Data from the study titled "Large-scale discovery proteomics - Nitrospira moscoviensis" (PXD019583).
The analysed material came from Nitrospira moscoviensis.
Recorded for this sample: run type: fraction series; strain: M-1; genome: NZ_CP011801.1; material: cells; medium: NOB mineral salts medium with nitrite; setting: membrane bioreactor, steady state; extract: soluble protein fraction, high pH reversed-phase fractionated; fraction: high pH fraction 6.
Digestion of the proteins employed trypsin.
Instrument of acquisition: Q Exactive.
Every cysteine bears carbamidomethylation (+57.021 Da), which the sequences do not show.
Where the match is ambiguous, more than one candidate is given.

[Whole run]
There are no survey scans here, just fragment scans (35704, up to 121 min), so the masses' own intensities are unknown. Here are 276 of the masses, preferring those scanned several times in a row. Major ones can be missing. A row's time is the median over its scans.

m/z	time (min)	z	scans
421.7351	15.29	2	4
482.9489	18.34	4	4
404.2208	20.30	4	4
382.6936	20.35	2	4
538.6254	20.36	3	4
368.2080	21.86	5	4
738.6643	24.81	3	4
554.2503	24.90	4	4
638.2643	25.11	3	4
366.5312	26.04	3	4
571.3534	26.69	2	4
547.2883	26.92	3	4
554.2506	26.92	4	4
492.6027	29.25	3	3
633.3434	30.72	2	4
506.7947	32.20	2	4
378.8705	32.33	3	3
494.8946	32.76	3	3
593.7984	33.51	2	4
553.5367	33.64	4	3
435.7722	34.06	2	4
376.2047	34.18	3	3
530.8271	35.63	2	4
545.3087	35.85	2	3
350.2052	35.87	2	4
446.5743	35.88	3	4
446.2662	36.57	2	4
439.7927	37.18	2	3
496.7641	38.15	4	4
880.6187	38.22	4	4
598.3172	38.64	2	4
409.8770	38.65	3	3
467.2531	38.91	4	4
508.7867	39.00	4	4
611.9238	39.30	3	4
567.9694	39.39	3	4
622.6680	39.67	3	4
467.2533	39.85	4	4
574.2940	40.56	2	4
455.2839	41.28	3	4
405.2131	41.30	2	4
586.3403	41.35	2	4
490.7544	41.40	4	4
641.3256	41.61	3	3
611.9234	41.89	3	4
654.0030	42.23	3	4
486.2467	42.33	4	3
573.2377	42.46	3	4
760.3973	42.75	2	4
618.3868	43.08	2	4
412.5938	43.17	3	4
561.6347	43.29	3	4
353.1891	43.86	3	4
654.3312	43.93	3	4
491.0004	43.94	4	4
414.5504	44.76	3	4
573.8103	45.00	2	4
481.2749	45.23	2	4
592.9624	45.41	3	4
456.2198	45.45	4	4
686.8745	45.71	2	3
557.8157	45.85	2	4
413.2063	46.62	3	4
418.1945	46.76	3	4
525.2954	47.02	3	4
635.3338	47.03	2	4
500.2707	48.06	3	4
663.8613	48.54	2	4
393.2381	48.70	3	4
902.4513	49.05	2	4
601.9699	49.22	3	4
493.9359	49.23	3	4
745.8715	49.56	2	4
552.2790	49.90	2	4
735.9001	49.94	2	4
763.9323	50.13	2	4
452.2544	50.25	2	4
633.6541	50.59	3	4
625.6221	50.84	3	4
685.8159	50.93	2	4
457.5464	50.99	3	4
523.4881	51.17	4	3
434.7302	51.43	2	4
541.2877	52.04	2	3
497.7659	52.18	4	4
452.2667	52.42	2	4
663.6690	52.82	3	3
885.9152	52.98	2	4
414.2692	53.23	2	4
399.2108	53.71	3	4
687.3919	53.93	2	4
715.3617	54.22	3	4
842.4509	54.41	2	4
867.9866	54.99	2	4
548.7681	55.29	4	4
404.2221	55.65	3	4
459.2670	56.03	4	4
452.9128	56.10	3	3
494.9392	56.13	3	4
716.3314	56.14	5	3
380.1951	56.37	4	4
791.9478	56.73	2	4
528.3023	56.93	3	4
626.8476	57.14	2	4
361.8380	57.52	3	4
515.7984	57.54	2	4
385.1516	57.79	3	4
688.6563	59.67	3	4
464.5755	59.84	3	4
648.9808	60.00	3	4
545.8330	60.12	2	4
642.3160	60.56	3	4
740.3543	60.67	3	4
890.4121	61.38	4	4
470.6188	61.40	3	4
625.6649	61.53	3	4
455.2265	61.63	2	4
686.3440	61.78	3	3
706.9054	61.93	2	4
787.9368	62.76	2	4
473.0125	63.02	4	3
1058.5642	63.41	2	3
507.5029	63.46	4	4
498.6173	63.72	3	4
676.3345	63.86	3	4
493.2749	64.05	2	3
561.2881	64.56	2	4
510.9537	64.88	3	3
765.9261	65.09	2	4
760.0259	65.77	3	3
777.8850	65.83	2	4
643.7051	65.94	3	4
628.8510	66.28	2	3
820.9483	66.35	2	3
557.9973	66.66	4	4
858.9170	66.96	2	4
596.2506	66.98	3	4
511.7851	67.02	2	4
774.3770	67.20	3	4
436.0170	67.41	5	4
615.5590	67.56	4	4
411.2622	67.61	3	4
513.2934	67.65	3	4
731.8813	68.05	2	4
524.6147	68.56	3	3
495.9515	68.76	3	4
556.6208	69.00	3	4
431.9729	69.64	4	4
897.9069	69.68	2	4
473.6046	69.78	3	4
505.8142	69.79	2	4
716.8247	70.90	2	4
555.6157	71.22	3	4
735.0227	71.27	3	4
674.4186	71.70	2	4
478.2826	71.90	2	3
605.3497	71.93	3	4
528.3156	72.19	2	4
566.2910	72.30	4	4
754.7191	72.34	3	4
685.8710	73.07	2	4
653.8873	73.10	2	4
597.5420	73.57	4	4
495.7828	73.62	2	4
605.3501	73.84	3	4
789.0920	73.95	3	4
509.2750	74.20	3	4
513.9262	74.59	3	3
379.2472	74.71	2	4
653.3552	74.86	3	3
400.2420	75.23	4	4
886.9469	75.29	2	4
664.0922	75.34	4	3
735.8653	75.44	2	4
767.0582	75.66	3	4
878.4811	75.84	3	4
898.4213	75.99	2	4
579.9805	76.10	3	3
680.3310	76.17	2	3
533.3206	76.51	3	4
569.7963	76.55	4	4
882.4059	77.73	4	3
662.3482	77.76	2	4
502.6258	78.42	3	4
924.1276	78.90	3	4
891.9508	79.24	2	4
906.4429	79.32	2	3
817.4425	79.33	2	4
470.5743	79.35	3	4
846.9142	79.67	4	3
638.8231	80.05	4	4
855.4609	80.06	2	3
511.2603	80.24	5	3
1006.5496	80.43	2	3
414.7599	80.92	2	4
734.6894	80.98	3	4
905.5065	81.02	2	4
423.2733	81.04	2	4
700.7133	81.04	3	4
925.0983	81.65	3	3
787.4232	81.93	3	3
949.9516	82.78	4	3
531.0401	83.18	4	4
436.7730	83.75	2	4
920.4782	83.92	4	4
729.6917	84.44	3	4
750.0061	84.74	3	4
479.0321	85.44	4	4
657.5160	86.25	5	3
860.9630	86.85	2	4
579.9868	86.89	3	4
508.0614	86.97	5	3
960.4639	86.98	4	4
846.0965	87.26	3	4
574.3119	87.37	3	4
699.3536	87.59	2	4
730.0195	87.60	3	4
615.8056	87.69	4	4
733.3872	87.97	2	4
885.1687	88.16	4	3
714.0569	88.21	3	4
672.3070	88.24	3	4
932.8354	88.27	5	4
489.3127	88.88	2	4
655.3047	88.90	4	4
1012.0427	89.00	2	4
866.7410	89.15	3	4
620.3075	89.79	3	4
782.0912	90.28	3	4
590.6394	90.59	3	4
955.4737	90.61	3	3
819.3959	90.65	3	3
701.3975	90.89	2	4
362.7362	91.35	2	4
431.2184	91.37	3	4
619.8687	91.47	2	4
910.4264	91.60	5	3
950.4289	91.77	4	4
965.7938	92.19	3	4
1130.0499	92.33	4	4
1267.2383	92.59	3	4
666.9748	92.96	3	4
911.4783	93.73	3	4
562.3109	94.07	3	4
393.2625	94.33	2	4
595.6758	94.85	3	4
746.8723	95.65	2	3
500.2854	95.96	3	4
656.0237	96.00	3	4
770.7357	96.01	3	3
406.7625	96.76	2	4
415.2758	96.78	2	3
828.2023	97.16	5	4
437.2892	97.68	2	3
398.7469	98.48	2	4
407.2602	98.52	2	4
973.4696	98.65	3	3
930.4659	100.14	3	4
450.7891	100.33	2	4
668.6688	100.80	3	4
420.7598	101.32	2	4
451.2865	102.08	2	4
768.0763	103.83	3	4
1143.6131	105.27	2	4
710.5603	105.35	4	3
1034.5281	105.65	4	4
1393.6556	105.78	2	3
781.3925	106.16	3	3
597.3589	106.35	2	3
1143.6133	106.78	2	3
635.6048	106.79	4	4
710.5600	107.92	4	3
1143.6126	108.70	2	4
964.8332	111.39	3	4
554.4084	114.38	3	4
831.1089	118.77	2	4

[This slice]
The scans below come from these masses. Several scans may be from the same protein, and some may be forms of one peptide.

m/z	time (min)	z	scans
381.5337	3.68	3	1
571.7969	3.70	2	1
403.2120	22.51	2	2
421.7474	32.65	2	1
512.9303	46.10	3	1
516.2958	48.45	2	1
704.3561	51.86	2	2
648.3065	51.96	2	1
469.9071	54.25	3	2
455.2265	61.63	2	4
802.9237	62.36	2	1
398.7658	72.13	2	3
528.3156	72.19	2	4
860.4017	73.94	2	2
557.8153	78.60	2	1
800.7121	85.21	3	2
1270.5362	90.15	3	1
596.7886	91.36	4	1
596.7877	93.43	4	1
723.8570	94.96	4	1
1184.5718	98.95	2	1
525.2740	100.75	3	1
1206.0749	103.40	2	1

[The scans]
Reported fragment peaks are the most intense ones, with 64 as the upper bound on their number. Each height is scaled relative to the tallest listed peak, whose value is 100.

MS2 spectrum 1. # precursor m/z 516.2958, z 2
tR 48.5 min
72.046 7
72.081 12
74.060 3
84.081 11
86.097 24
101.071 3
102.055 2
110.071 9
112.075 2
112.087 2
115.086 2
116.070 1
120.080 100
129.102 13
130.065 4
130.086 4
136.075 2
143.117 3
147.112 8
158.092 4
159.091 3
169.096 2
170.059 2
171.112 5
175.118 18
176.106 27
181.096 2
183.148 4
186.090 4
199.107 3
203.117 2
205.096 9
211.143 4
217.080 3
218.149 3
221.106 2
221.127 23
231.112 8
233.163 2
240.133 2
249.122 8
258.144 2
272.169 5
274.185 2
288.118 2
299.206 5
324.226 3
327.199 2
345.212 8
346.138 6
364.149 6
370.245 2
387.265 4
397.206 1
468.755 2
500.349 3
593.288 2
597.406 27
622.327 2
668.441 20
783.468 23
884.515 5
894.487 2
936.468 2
Putative peptide: FTDAPILVR
Confidence: confident
Protein: Putative Nitrite oxidoreductase, alpha subunit (NITMOv2_4538, A0A0K2GJY5)
Fragment ions:
ion	m/z
y1	175.118
y2	274.185
y3	387.265
y4	500.349
y5	597.406
y5²⁺	299.206
y6	668.441
y7	783.468
y8	884.515
b2	249.122
b3	364.149
y1-NH3	158.092
y3-NH3	370.245
b2-H2O	231.112
b3-H2O	346.138
a2	221.127
internal AP	169.096
internal PI-CO	183.148
internal PI	211.143
internal TD	217.080
internal TDA	288.118
internal PIL	324.226
internal DAPI	397.206
immonium V	72.081
immonium T	74.060
immonium L/I	86.097
immonium R-NH3	112.087
immonium F	120.080

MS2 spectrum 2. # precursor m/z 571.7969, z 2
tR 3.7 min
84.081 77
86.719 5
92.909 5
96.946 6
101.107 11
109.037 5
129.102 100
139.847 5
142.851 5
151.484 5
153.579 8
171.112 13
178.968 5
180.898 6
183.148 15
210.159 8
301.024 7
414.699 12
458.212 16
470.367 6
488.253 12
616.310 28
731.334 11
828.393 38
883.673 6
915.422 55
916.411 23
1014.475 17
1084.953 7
Putative peptide: KVSPDQAQGGR
Confidence: confident
Protein: Putative Nitrite oxidoreductase, alpha subunit (NITMOv2_4538, A0A0K2GJY5)
Fragment ions:
ion	m/z
y5	488.253
y6	616.310
y7	731.334
y8	828.393
y8²⁺	414.699
y9	915.422
y9²⁺	458.212
y10	1014.475
b2-H2O	210.159
a1	101.107
immonium K-NH3	84.081

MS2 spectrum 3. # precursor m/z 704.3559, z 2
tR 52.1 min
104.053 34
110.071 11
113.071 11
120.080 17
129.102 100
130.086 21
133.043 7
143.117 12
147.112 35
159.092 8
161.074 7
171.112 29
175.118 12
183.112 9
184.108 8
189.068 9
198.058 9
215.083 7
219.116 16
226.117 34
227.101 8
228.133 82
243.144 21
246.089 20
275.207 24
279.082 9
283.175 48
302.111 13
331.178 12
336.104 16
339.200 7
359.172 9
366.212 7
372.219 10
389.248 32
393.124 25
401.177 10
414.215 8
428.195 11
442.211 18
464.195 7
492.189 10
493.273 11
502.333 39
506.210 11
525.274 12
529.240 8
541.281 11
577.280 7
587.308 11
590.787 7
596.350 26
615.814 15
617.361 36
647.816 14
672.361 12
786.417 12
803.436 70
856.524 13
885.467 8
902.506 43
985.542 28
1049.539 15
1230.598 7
Putative peptide: LGGMM(+15.99)VWDLNKK
Confidence: confident
Protein: Putative Nitrite oxidoreductase, alpha subunit (NITMOv2_4538, A0A0K2GJY5)
Fragment ions:
ion	m/z
y1	147.112
y2	275.207
y3	389.248
y4	502.333
y5	617.361
y6	803.436
y7	902.506
y8	1049.539
y8²⁺	525.274
y9²⁺	590.787
y11²⁺	647.816
b2	171.112
b3	228.133
b4	359.172
b5	506.210
y1-H2O	129.102
y1-NH3	130.086
y3-NH3	372.219
y6-NH3	786.417
y8-CH4SO	985.542
y8-CH4SO²⁺	493.273
y11-CH4SO²⁺	615.814
b5-CH4SO	442.211
b6-CH4SO	541.281
a2	143.117
a4	331.178
p-CH4SO²⁺	672.361
internal GM-CO	161.074
internal GM	189.068
internal NK	243.144
internal GGM	246.089
internal MM(+15.99)	279.082
internal WD	302.111
internal GMM(+15.99)	336.104
internal GGMM(+15.99)	393.124
internal VWD	401.177
internal WDLN	529.240
immonium M	104.053
immonium W	159.092

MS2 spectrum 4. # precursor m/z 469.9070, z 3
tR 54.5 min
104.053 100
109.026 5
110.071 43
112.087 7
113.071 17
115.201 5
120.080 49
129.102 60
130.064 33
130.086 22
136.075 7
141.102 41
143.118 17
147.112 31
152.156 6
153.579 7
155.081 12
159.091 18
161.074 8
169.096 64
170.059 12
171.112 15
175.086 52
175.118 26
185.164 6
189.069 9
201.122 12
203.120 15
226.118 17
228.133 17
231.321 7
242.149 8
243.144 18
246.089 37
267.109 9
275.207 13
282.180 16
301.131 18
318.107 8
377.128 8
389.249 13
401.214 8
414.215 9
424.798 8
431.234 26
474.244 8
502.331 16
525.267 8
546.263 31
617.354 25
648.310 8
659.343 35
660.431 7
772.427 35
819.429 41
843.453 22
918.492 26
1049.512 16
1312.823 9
The same neutral mass as scan 3, at another charge, but 2 min later. A modification may sit on another residue here, which would move the fragments between the two sites. Shared peaks include that scan's b2, b3, y1, y2, y3, y4, y5 and y8²⁺.
Putative peptide: LGGMMVW(+15.99)DLNKK
Confidence: likely
Could also be: LGGMM(+15.99)VWDLNKK (unlikely)
Protein: Putative Nitrite oxidoreductase, alpha subunit (NITMOv2_4538, A0A0K2GJY5)
Fragment ions, taking the likeliest candidate:
ion	m/z
y1	147.112
y2	275.207
y3	389.249
y4	502.331
y5	617.354
y6	819.429
y7	918.492
y8²⁺	525.267
b2	171.112
b3	228.133
y1-H2O	129.102
y1-NH3	130.086
y6-H2O²⁺	401.214
a2	143.118
internal GGM	246.089
internal GGMM	377.128
immonium M	104.053
immonium W	159.091

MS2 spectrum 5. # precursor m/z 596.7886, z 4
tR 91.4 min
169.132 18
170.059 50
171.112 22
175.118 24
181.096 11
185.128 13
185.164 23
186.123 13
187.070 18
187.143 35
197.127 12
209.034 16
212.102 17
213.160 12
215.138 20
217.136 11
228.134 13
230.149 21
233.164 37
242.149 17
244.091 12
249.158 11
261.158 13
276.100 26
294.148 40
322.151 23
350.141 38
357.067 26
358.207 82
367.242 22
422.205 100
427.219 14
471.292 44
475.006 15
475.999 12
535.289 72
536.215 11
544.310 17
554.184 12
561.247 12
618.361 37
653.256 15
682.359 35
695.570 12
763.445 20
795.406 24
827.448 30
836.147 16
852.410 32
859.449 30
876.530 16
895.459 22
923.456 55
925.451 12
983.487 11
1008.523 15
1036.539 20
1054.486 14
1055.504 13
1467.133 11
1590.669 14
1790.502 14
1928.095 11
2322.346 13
Putative peptide: ADYWMPLRPESDGALFLGAM(+15.99)K
Confidence: probable
Protein: Putative Nitrite oxidoreductase, alpha subunit (NITMOv2_4538, A0A0K2GJY5)
Fragment ions:
ion	m/z
y2	294.148
y4	422.205
y5	535.289
y6	682.359
y16²⁺	859.449
b2	187.070
b4	536.215
y2-CH4SO	230.149
y4-CH4SO	358.207
y5-CH4SO	471.292
y6-CH4SO	618.361
y16-CH4SO²⁺	827.448
internal GAL	242.149
internal DGA	244.091
internal GAM(+15.99)	276.100
internal PLR	367.242

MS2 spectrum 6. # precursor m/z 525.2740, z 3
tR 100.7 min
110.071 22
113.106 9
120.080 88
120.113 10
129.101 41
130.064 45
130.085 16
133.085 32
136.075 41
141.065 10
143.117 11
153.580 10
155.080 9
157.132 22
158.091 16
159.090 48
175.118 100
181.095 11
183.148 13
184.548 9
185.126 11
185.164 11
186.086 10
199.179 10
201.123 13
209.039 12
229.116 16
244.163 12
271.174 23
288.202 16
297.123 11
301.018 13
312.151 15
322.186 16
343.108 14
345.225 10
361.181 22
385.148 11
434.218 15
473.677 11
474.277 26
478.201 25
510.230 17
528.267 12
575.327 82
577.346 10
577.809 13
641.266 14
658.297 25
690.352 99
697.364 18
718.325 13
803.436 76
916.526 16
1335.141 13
Putative peptide: MNGGINALLDTWIR
Confidence: confident
Protein: Putative Nitrite oxidoreductase, alpha subunit (NITMOv2_4538, A0A0K2GJY5)
Fragment ions:
ion	m/z
y1	175.118
y2	288.202
y3	474.277
y4	575.327
y5	690.352
y6	803.436
y7	916.526
b7	658.297
y1-NH3	158.091
y2-NH3	271.174
b4-NH3	343.108
b7-NH3	641.266
internal AL-CO	157.132
internal AL	185.126
internal NA	186.086
internal LD-CO	201.123
internal LD	229.116
immonium W	159.090

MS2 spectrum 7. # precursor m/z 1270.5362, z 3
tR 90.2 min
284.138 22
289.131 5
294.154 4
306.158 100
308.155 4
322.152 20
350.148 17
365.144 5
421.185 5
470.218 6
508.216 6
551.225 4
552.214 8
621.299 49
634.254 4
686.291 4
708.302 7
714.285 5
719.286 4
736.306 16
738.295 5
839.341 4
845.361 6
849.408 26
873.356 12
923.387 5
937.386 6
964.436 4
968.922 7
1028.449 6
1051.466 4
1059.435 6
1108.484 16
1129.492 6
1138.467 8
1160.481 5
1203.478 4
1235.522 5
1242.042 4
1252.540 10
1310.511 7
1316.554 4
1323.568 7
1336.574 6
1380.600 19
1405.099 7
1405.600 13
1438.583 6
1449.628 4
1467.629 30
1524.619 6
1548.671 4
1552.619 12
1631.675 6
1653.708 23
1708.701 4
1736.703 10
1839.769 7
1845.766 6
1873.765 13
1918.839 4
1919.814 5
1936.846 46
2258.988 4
Putative peptide: YWSNYTWHGDQNP(+15.99)AHPWW(+15.99)SGAQGSDIDLSDMR
Confidence: possible
Could also be: YWSNYTWHGDQNPAH(+15.99)PWW(+15.99)SGAQGSDIDLSDMR (unlikely)
Protein: Putative Nitrite oxidoreductase, alpha subunit (NITMOv2_4538, A0A0K2GJY5), if the peptide is right
Fragment ions, taking the likeliest candidate:
ion	m/z
y2	306.158
y3	421.185
y4	508.216
y5	621.299
y7	849.408
y8	964.436
y9	1051.466
y10	1108.484
y15	1653.708
y17	1936.846
y17²⁺	968.922
y20²⁺	1129.492
y24²⁺	1336.574
y25²⁺	1405.099
y27²⁺	1548.671
b2	350.148
b4	551.225
b5	714.285
b8	1138.467
b10	1310.511
b11	1438.583
b12	1552.619
b14	1736.703
b15	1873.765
b15²⁺	937.386
y2-NH3	289.131
y17-H2O	1918.839
y17-NH3	1919.814
y18-H2O²⁺	1028.449
y22-NH3²⁺	1242.042
a2	322.152
a5	686.291
a12	1524.619
a14	1708.701
a15	1845.766
internal PW	284.138
internal SNY	365.144
y25²⁺ iso1	1405.600

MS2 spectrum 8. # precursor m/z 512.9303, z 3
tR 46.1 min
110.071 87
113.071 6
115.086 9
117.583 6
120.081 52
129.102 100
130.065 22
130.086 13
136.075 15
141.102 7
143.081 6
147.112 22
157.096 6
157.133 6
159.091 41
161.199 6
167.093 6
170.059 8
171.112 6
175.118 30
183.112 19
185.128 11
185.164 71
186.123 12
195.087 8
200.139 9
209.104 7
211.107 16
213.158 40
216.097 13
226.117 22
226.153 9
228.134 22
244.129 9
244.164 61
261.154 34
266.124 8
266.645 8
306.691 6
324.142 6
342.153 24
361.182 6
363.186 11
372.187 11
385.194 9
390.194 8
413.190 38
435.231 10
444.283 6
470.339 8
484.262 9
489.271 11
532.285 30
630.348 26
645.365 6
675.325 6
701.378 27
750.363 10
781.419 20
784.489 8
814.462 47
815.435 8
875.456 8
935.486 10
Putative peptide: LNTSWGKNFVENK
Confidence: probable
Protein: Putative Nitrite oxidoreductase, alpha subunit (NITMOv2_4538, A0A0K2GJY5)
Fragment ions:
ion	m/z
y1	147.112
y2	261.154
y3	390.194
y4	489.271
y8	935.486
b2	228.134
y1-H2O	129.102
y1-NH3	130.086
y2-NH3	244.129
y3-H2O	372.187
b2-NH3	211.107
a2	200.139
immonium F	120.081
immonium W	159.091

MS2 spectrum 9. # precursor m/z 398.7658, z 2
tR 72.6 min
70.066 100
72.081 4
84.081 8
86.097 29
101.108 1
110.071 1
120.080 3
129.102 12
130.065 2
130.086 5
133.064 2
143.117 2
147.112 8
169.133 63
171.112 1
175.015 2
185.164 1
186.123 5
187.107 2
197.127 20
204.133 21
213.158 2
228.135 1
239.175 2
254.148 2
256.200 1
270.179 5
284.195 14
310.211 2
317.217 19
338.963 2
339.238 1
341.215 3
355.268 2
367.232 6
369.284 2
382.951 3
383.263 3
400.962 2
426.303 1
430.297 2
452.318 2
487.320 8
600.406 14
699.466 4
Putative peptide: PVLGILGK
Confidence: confident
Protein: Putative Nitrite oxidoreductase, alpha subunit (NITMOv2_4538, A0A0K2GJY5)
Fragment ions:
ion	m/z
y1	147.112
y2	204.133
y3	317.217
y4	430.297
y5	487.320
y6	600.406
y7	699.466
b2	197.127
b3	310.211
b4	367.232
y1-H2O	129.102
y1-NH3	130.086
y2-H2O	186.123
y2-NH3	187.107
a2	169.133
a4	339.238
internal LG-CO	143.117
internal LG	171.112
internal VL-CO	185.164
internal VL	213.158
internal VLG	270.179
internal LGI	284.195
internal GILG	341.215
internal VLGI	383.263
immonium P	70.066
immonium V	72.081
immonium K-NH3	84.081
immonium L/I	86.097
immonium K	101.108

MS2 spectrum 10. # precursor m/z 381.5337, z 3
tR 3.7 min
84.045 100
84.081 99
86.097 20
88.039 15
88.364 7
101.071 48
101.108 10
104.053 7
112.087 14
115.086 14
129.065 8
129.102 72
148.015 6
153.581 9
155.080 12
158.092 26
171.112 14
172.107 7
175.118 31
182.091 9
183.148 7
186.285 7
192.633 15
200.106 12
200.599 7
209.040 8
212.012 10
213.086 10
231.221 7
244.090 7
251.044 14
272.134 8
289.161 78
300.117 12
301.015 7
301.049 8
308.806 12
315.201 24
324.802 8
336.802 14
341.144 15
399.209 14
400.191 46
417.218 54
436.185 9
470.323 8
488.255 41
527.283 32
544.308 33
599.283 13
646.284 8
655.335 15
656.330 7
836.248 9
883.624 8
Putative peptide: KVSPDQAQGGR
Confidence: confident
Protein: Putative Nitrite oxidoreductase, alpha subunit (NITMOv2_4538, A0A0K2GJY5)
Fragment ions:
ion	m/z
y1	175.118
y3	289.161
y4	417.218
y5	488.255
b3	315.201
b5	527.283
b6	655.335
y1-NH3	158.092
y3-NH3	272.134
y4-H2O	399.209
y4-NH3	400.191
y4-NH3²⁺	200.599
y6-NH3	599.283
a1	101.108
internal SPD	300.117
internal PDQ	341.144
immonium Q-NH3	84.045
immonium K-NH3	84.081
immonium D	88.039
immonium Q	101.071
immonium R-NH3	112.087

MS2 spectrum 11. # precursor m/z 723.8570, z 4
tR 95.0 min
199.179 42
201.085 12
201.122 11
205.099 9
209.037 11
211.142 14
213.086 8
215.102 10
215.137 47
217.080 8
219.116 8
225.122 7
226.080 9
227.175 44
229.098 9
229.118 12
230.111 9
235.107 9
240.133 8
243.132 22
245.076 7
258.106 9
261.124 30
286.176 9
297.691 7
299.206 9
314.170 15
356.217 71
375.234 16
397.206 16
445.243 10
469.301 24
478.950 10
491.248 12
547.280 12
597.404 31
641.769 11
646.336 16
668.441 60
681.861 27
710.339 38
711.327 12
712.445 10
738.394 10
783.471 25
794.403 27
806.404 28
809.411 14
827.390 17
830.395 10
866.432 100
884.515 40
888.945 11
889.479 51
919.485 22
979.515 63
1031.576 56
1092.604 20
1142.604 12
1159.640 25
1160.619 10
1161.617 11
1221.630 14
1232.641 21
Against scan 1, this peptide measures about 1860.82 Da heavier. Shared peaks include scan 1's y5, y5²⁺, y6, y7 and y8.
Putative peptide: IM(+15.99)VDENM(+15.99)HDIDFLKQFTDAPILVR
Confidence: probable
Protein: Putative Nitrite oxidoreductase, alpha subunit (NITMOv2_4538, A0A0K2GJY5)
Fragment ions:
ion	m/z
y5	597.404
y5²⁺	299.206
y6	668.441
y7	783.471
y8	884.515
y9	1031.576
y10	1159.640
b2	261.124
y10-NH3	1142.604
internal DAPI	397.206
Likely co-fragmented peptide: LLEIIGVYGDSLR [z=2] - b2 227.175, b3 356.217, y3 375.234, b4 469.301, y5 547.280, y6 710.339, y7 809.411, y8 866.432, y9 979.515, y10 1092.604, b11 1160.619

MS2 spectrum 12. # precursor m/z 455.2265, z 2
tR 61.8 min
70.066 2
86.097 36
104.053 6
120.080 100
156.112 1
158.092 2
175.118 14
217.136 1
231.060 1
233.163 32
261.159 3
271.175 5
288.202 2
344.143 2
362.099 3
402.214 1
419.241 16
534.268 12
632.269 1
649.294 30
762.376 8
Putative peptide: FLDDMLR
Confidence: confident
Protein: Putative Nitrite oxidoreductase, alpha subunit (NITMOv2_4538, A0A0K2GJY5)
Fragment ions:
ion	m/z
y1	175.118
y2	288.202
y3	419.241
y4	534.268
y5	649.294
y6	762.376
b2	261.159
y1-NH3	158.092
y2-NH3	271.175
y3-NH3	402.214
y5-NH3	632.269
a2	233.163
internal DD	231.060
internal LDD	344.143
internal DDM	362.099
immonium L/I	86.097
immonium M	104.053
immonium F	120.080

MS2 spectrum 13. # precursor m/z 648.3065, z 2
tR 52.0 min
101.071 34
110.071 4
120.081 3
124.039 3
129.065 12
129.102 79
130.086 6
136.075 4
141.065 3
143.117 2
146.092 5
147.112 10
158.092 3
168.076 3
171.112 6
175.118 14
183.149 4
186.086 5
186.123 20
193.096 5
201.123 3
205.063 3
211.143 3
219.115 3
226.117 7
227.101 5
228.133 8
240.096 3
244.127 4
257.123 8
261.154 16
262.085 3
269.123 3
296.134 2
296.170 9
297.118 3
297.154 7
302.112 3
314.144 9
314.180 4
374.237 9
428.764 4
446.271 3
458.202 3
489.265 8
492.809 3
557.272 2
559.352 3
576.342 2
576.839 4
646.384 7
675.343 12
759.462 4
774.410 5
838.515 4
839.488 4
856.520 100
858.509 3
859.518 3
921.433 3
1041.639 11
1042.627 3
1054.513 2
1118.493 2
Against scan 3, this peptide measures about 112.10 Da lighter. The peaks in common include scan 3's b2, b3 and y1.
Putative peptide: LGGM(+15.99)M(+15.99)VWDLNK
Confidence: confident
Protein: Putative Nitrite oxidoreductase, alpha subunit (NITMOv2_4538, A0A0K2GJY5)
Fragment ions:
ion	m/z
y1	147.112
y2	261.154
y3	374.237
y4	489.265
y5	675.343
y6	774.410
b2	171.112
b3	228.133
y1-H2O	129.102
y1-NH3	130.086
y2-NH3	244.127
b5-CH4SO	458.202
b6-CH4SO	557.272
a2	143.117

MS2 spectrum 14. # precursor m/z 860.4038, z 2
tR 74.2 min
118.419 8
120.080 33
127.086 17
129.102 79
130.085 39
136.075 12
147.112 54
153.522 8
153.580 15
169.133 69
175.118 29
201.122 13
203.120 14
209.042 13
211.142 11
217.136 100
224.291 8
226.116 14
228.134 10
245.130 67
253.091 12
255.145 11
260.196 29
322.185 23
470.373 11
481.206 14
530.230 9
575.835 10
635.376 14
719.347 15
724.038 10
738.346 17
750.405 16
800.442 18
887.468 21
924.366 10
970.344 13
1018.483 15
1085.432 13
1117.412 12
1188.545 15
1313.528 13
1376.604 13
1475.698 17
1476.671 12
Putative peptide: IMVDENMHDIDFLK
Confidence: confident
Protein: Putative Nitrite oxidoreductase, alpha subunit (NITMOv2_4538, A0A0K2GJY5)
Fragment ions:
ion	m/z
y1	147.112
y2	260.196
y5	635.376
y6	750.405
y7	887.468
y8	1018.483
y11	1376.604
y12	1475.698
y12²⁺	738.346
b2	245.130
b9	1085.432
b11	1313.528
y1-H2O	129.102
y1-NH3	130.085
a2	217.136
internal HD	253.091
immonium F	120.080

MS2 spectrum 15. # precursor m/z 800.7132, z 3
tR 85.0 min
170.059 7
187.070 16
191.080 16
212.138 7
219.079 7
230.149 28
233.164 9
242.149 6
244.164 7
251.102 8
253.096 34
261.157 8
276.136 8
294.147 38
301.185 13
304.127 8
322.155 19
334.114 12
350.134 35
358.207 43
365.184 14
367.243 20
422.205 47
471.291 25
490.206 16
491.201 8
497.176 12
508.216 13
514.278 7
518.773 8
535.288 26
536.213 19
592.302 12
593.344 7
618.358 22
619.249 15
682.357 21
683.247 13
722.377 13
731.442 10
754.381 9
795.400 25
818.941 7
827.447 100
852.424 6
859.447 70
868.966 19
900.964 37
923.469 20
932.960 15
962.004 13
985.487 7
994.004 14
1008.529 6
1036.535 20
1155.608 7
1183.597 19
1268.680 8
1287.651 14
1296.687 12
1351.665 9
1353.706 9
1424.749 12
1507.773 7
Relative to scan 5, this peptide measures about 15.99 Da heavier. Shared peaks include that scan's b2, b4, y2, y4, y5, y6 and y16²⁺.
Putative peptide: ADYWM(+15.99)PLRPESDGALFLGAM(+15.99)K
Confidence: confident
Protein: Putative Nitrite oxidoreductase, alpha subunit (NITMOv2_4538, A0A0K2GJY5)
Fragment ions:
ion	m/z
y2	294.147
y3	365.184
y4	422.205
y5	535.288
y6	682.357
y13	1351.665
y14²⁺	754.381
y16²⁺	859.447
y17²⁺	932.960
b2	187.070
b3	350.134
b4	536.213
b5	683.247
y2-CH4SO	230.149
y2-H2O	276.136
y3-CH4SO	301.185
y4-CH4SO	358.207
y5-CH4SO	471.291
y6-CH4SO	618.358
y7-CH4SO	731.442
y13-CH4SO	1287.651
y14-CH4SO²⁺	722.377
y16-CH4SO²⁺	827.447
y17-CH4SO²⁺	900.964
b5-CH4SO	619.249
b8-CH4SO	985.487
a4	508.216
internal GAL	242.149
internal PLR	367.243
internal M(+15.99)PLR	514.278

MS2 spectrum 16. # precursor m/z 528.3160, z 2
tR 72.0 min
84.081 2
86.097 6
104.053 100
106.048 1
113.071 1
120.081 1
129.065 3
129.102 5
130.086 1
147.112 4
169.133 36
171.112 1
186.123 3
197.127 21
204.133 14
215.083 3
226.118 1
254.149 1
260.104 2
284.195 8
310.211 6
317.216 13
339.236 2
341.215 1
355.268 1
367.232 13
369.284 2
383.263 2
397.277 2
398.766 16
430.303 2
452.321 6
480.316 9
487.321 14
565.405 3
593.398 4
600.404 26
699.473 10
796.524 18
Relative to scan 9, this peptide measures about 259.10 Da heavier. Recurring here: that scan's y1, y2, y3, y4, y5, y6 and y7.
Putative peptide: AGMPVLGILGK
Confidence: confident
Protein: Putative Nitrite oxidoreductase, alpha subunit (NITMOv2_4538, A0A0K2GJY5)
Fragment ions:
ion	m/z
y1	147.112
y2	204.133
y3	317.216
y4	430.303
y5	487.321
y6	600.404
y7	699.473
y8	796.524
y8²⁺	398.766
b2	129.065
b3	260.104
y1-H2O	129.102
y1-NH3	130.086
y2-H2O	186.123
internal PV-CO	169.133
internal LG	171.112
internal PV	197.127
internal LGI	284.195
internal PVL	310.211
internal GILG	341.215
internal PVLG	367.232
internal VLGI	383.263
internal LGIL	397.277
internal PVLGI	480.316
internal PVLGIL	593.398
immonium K-NH3	84.081
immonium L/I	86.097
immonium M	104.053

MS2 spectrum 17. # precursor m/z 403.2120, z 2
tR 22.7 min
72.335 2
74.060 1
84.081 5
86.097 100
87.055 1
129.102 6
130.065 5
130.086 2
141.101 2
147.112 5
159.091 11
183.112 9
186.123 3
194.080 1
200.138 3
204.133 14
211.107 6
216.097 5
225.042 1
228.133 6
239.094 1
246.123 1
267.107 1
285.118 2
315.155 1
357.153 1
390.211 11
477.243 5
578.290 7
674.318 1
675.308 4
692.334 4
Relative to scan 8, the neutral mass is about 731.36 Da lighter. Recurring here: that scan's b2 and y1. Shifted by that mass: that scan's y8 to 204.133 (y2 here).
Putative peptide: LNTSWGK
Confidence: confident
Protein: Putative Nitrite oxidoreductase, alpha subunit (NITMOv2_4538, A0A0K2GJY5)
Fragment ions:
ion	m/z
y1	147.112
y2	204.133
y3	390.211
y4	477.243
y5	578.290
y6	692.334
b2	228.133
y1-H2O	129.102
y1-NH3	130.086
y2-H2O	186.123
y6-H2O	674.318
y6-NH3	675.308
b2-NH3	211.107
a2	200.138
internal NT	216.097
immonium T	74.060
immonium K-NH3	84.081
immonium L/I	86.097
immonium N	87.055
immonium W	159.091

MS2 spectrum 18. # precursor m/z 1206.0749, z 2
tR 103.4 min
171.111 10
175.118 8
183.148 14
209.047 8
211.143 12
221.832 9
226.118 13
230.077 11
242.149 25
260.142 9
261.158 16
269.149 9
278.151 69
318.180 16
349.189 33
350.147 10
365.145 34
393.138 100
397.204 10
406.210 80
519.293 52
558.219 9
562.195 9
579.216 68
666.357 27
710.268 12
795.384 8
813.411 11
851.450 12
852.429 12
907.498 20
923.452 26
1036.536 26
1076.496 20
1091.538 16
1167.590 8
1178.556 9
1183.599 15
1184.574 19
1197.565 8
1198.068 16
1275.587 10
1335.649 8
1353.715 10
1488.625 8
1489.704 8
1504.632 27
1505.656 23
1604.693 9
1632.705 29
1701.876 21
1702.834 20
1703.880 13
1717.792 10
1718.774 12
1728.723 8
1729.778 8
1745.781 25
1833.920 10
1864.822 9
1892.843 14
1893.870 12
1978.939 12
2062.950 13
Putative peptide: (+43.01)-ADYWMPLRPESDGALFLGAMK
Confidence: probable
Protein: Putative Nitrite oxidoreductase, alpha subunit (NITMOv2_4538, A0A0K2GJY5)
Fragment ions:
ion	m/z
y2	278.151
y3	349.189
y4	406.210
y5	519.293
y6	666.357
y9	907.498
y13	1335.649
y16	1701.876
y16²⁺	851.450
y19²⁺	1091.538
b2	230.077
b3	393.138
b4	579.216
b5	710.268
b8	1076.496
b12	1504.632
b14	1632.705
b15	1745.781
b16	1892.843
b18	2062.950
y2-H2O	260.142
a3	365.145
a15	1717.792
p-NH3²⁺	1197.565
internal LG	171.111
internal PL-CO	183.148
internal PL	211.143
internal GAL	242.149
internal LF	261.158
internal FLG	318.180
internal YW	350.147
p-NH3²⁺ iso1	1198.068

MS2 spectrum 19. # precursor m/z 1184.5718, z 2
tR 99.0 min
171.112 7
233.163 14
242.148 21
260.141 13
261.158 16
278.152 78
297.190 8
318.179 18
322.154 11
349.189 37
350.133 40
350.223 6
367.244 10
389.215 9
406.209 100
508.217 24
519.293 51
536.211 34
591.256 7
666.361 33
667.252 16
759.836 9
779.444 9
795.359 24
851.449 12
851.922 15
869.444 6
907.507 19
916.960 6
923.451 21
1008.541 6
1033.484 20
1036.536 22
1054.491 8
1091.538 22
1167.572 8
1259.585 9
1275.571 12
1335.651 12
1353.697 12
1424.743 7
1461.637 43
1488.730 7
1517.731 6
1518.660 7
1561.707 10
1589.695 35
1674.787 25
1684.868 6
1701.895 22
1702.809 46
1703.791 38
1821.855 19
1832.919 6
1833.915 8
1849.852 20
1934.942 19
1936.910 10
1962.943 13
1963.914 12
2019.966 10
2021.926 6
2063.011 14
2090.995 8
Against scan 5, this peptide measures about 16.00 Da lighter. The peaks in common include that scan's b4. Moved by the same mass, divided by the ion's charge: that scan's y2 to 278.152, y4 to 406.209, y5 to 519.293, y6 to 666.361, y16²⁺ to 851.449.
Putative peptide: ADYWMPLRPESDGALFLGAMK
Confidence: confident
Protein: Putative Nitrite oxidoreductase, alpha subunit (NITMOv2_4538, A0A0K2GJY5)
Fragment ions:
ion	m/z
y2	278.152
y3	349.189
y4	406.209
y5	519.293
y6	666.361
y7	779.444
y9	907.507
y13	1335.651
y16	1701.895
y16²⁺	851.449
y17	1832.919
y17²⁺	916.960
y19²⁺	1091.538
b3	350.133
b4	536.211
b5	667.252
b8	1033.484
b10	1259.585
b12	1461.637
b13	1518.660
b13²⁺	759.836
b14	1589.695
b14²⁺	795.359
b16	1849.852
b17	1962.943
b18	2019.966
b19	2090.995
y2-H2O	260.141
y16-NH3	1684.868
a4	508.217
a14	1561.707
a16	1821.855
a17	1934.942
internal LG	171.112
internal LF-CO	233.163
internal GAL	242.148
internal LF	261.158
internal FLG	318.179
internal PLR	367.244
internal GALF	389.215
y17 iso1	1833.915

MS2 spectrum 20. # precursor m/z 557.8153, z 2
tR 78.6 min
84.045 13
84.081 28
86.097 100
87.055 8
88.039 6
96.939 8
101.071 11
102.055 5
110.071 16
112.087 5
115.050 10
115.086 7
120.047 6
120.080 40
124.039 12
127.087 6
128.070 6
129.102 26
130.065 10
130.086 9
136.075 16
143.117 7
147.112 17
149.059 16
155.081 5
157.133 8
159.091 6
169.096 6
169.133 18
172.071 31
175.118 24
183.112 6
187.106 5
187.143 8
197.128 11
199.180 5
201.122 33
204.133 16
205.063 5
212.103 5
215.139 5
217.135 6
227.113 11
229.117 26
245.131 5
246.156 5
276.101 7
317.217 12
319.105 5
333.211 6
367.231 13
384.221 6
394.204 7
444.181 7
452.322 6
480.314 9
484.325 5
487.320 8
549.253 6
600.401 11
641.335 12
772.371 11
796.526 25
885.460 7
Compared with scan 16, the neutral mass is about 59.00 Da heavier. Shared peaks include scan 16's y1, y2, y3, y5, y6 and y8. Shifted by that mass: scan 16's b3 to 319.105.
Putative peptide: (+43.01)-AGM(+15.99)PVLGILGK
Confidence: probable
Protein: Putative Nitrite oxidoreductase, alpha subunit (NITMOv2_4538, A0A0K2GJY5)
Fragment ions:
ion	m/z
y1	147.112
y2	204.133
y3	317.217
y5	487.320
y6	600.401
y8	796.526
b1	115.050
b2	172.071
b3	319.105
y1-H2O	129.102
y1-NH3	130.086
y2-NH3	187.106
a1	87.055
internal PVLG	367.231
internal PVLGI	480.314
immonium K-NH3	84.081
immonium L/I	86.097

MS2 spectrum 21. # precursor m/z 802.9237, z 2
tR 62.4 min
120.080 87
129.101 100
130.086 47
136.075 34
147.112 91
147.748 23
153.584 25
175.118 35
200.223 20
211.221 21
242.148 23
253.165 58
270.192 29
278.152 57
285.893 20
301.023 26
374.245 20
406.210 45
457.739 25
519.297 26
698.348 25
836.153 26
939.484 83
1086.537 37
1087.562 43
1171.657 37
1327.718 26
Against scan 19, this peptide measures about 763.30 Da lighter. Shared peaks include scan 19's y2, y4 and y5. Shifted by that mass: that scan's b8 to 270.192 (b2 here), b12 to 698.348 (b6 here), b16 to 1086.537 (b10 here), b19 to 1327.718 (b13 here).
Putative peptide: LRPESDGALFLGAMK
Confidence: confident
Protein: Putative Nitrite oxidoreductase, alpha subunit (NITMOv2_4538, A0A0K2GJY5)
Fragment ions:
ion	m/z
y1	147.112
y2	278.152
y4	406.210
y5	519.297
b2	270.192
b6	698.348
b9	939.484
b10	1086.537
b13	1327.718
y1-H2O	129.101
y1-NH3	130.086
b2-NH3	253.165
internal GAL	242.148
internal LFL	374.245
immonium F	120.080

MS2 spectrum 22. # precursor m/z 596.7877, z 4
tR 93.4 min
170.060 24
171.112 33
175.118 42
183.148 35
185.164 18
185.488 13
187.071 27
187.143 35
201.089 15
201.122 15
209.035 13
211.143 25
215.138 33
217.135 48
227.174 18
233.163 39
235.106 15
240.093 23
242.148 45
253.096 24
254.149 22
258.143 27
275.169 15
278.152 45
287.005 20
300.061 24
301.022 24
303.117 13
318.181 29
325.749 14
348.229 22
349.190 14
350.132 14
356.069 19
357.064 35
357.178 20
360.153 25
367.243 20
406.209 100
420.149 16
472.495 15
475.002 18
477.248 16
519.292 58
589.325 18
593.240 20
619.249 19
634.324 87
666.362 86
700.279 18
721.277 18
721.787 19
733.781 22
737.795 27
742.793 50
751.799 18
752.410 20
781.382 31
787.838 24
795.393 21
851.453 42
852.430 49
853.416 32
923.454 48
Relative to scan 15, this peptide measures about 16.00 Da lighter. The peaks in common include that scan's b2 and b3. Moved by the same mass: scan 15's y2 to 278.152, y3 to 349.190, y4 to 406.209, y5 to 519.292, y6 to 666.362.
Putative peptide: ADYWM(+15.99)PLRPESDGALFLGAMK
Confidence: likely
Could also be: ADYWMPLRPESDGSLFLGAMK (unlikely)
Protein: Putative Nitrite oxidoreductase, alpha subunit (NITMOv2_4538, A0A0K2GJY5), if the peptide is right
Fragment ions, taking the likeliest candidate:
ion	m/z
y2	278.152
y3	349.190
y4	406.209
y5	519.292
y6	666.362
y16²⁺	851.453
b2	187.071
b3	350.132
b5-CH4SO	619.249
internal GAL	242.148
internal FLG	318.181
internal DGAL	357.178
internal PLR	367.243

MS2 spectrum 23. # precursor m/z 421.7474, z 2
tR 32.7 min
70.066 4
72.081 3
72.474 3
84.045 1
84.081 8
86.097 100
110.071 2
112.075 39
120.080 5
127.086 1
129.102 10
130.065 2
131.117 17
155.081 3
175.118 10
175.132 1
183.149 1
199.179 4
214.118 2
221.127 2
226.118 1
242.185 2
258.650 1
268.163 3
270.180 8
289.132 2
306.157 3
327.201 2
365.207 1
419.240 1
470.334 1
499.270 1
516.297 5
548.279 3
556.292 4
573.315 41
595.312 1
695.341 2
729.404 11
Putative peptide: LK(+27.99)GPLMR
Confidence: probable
Protein: Putative Nitrite oxidoreductase, alpha subunit (NITMOv2_4538, A0A0K2GJY5)
Fragment ions:
ion	m/z
y1	175.118
y2	306.157
y3	419.240
y4	516.297
y4²⁺	258.650
y5	573.315
y6	729.404
y6²⁺	365.207
b2	270.180
b3	327.201
y2-NH3	289.132
y4-NH3	499.270
y5-NH3	556.292
a2	242.185
internal GP-CO	127.086
internal GP	155.081
internal K(+27.99)G	214.118
internal GPL	268.163
immonium P	70.066
immonium L/I	86.097

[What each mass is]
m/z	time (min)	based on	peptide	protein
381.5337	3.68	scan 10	KVSPDQAQGGR	Putative Nitrite oxidoreductase, alpha subunit (A0A0K2GJY5)
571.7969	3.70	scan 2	KVSPDQAQGGR	Putative Nitrite oxidoreductase, alpha subunit (A0A0K2GJY5)
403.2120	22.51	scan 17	LNTSWGK	Putative Nitrite oxidoreductase, alpha subunit (A0A0K2GJY5)
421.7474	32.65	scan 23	LK(+27.99)GPLMR	Putative Nitrite oxidoreductase, alpha subunit (A0A0K2GJY5)
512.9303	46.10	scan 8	LNTSWGKNFVENK	Putative Nitrite oxidoreductase, alpha subunit (A0A0K2GJY5)
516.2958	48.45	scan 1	FTDAPILVR	Putative Nitrite oxidoreductase, alpha subunit (A0A0K2GJY5)
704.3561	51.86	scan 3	LGGMM(+15.99)VWDLNKK	Putative Nitrite oxidoreductase, alpha subunit (A0A0K2GJY5)
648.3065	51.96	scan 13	LGGM(+15.99)M(+15.99)VWDLNK	Putative Nitrite oxidoreductase, alpha subunit (A0A0K2GJY5)
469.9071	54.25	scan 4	LGGMMVW(+15.99)DLNKK (site uncertain)	Putative Nitrite oxidoreductase, alpha subunit (A0A0K2GJY5)
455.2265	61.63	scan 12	FLDDMLR	Putative Nitrite oxidoreductase, alpha subunit (A0A0K2GJY5)
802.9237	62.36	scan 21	LRPESDGALFLGAMK	Putative Nitrite oxidoreductase, alpha subunit (A0A0K2GJY5)
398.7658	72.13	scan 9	PVLGILGK	Putative Nitrite oxidoreductase, alpha subunit (A0A0K2GJY5)
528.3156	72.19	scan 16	AGMPVLGILGK	Putative Nitrite oxidoreductase, alpha subunit (A0A0K2GJY5)
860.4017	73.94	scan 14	IMVDENMHDIDFLK	Putative Nitrite oxidoreductase, alpha subunit (A0A0K2GJY5)
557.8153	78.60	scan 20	(+43.01)-AGM(+15.99)PVLGILGK	Putative Nitrite oxidoreductase, alpha subunit (A0A0K2GJY5)
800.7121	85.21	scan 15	ADYWM(+15.99)PLRPESDGALFLGAM(+15.99)K	Putative Nitrite oxidoreductase, alpha subunit (A0A0K2GJY5)
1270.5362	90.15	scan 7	YWSNYTWHGDQNP(+15.99)AHPWW(+15.99)SGAQGSDIDLSDMR (uncertain)	Putative Nitrite oxidoreductase, alpha subunit (A0A0K2GJY5), if the peptide is right
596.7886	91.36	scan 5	ADYWMPLRPESDGALFLGAM(+15.99)K	Putative Nitrite oxidoreductase, alpha subunit (A0A0K2GJY5)
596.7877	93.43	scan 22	ADYWM(+15.99)PLRPESDGALFLGAMK (uncertain)	Putative Nitrite oxidoreductase, alpha subunit (A0A0K2GJY5), if the peptide is right
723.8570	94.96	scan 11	IM(+15.99)VDENM(+15.99)HDIDFLKQFTDAPILVR	Putative Nitrite oxidoreductase, alpha subunit (A0A0K2GJY5)
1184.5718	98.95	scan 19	ADYWMPLRPESDGALFLGAMK	Putative Nitrite oxidoreductase, alpha subunit (A0A0K2GJY5)
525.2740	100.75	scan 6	MNGGINALLDTWIR	Putative Nitrite oxidoreductase, alpha subunit (A0A0K2GJY5)
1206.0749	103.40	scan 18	(+43.01)-ADYWMPLRPESDGALFLGAMK	Putative Nitrite oxidoreductase, alpha subunit (A0A0K2GJY5)

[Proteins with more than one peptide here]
- Scans 1, 2, 3, 4, 5, 6, 8, 9, 10, 11, 12, 13, 14, 15, 16, 17, 18, 19, 20, 21 and 23: 15 peptides of Putative Nitrite oxidoreductase, alpha subunit (NITMOv2_4538, A0A0K2GJY5). These scans cover residues 131-137, 165-171, 226-236, 242-266, 302-314, 345-389 and 429-440 of its 1145 residues. Scans 7 and 22 may belong here too.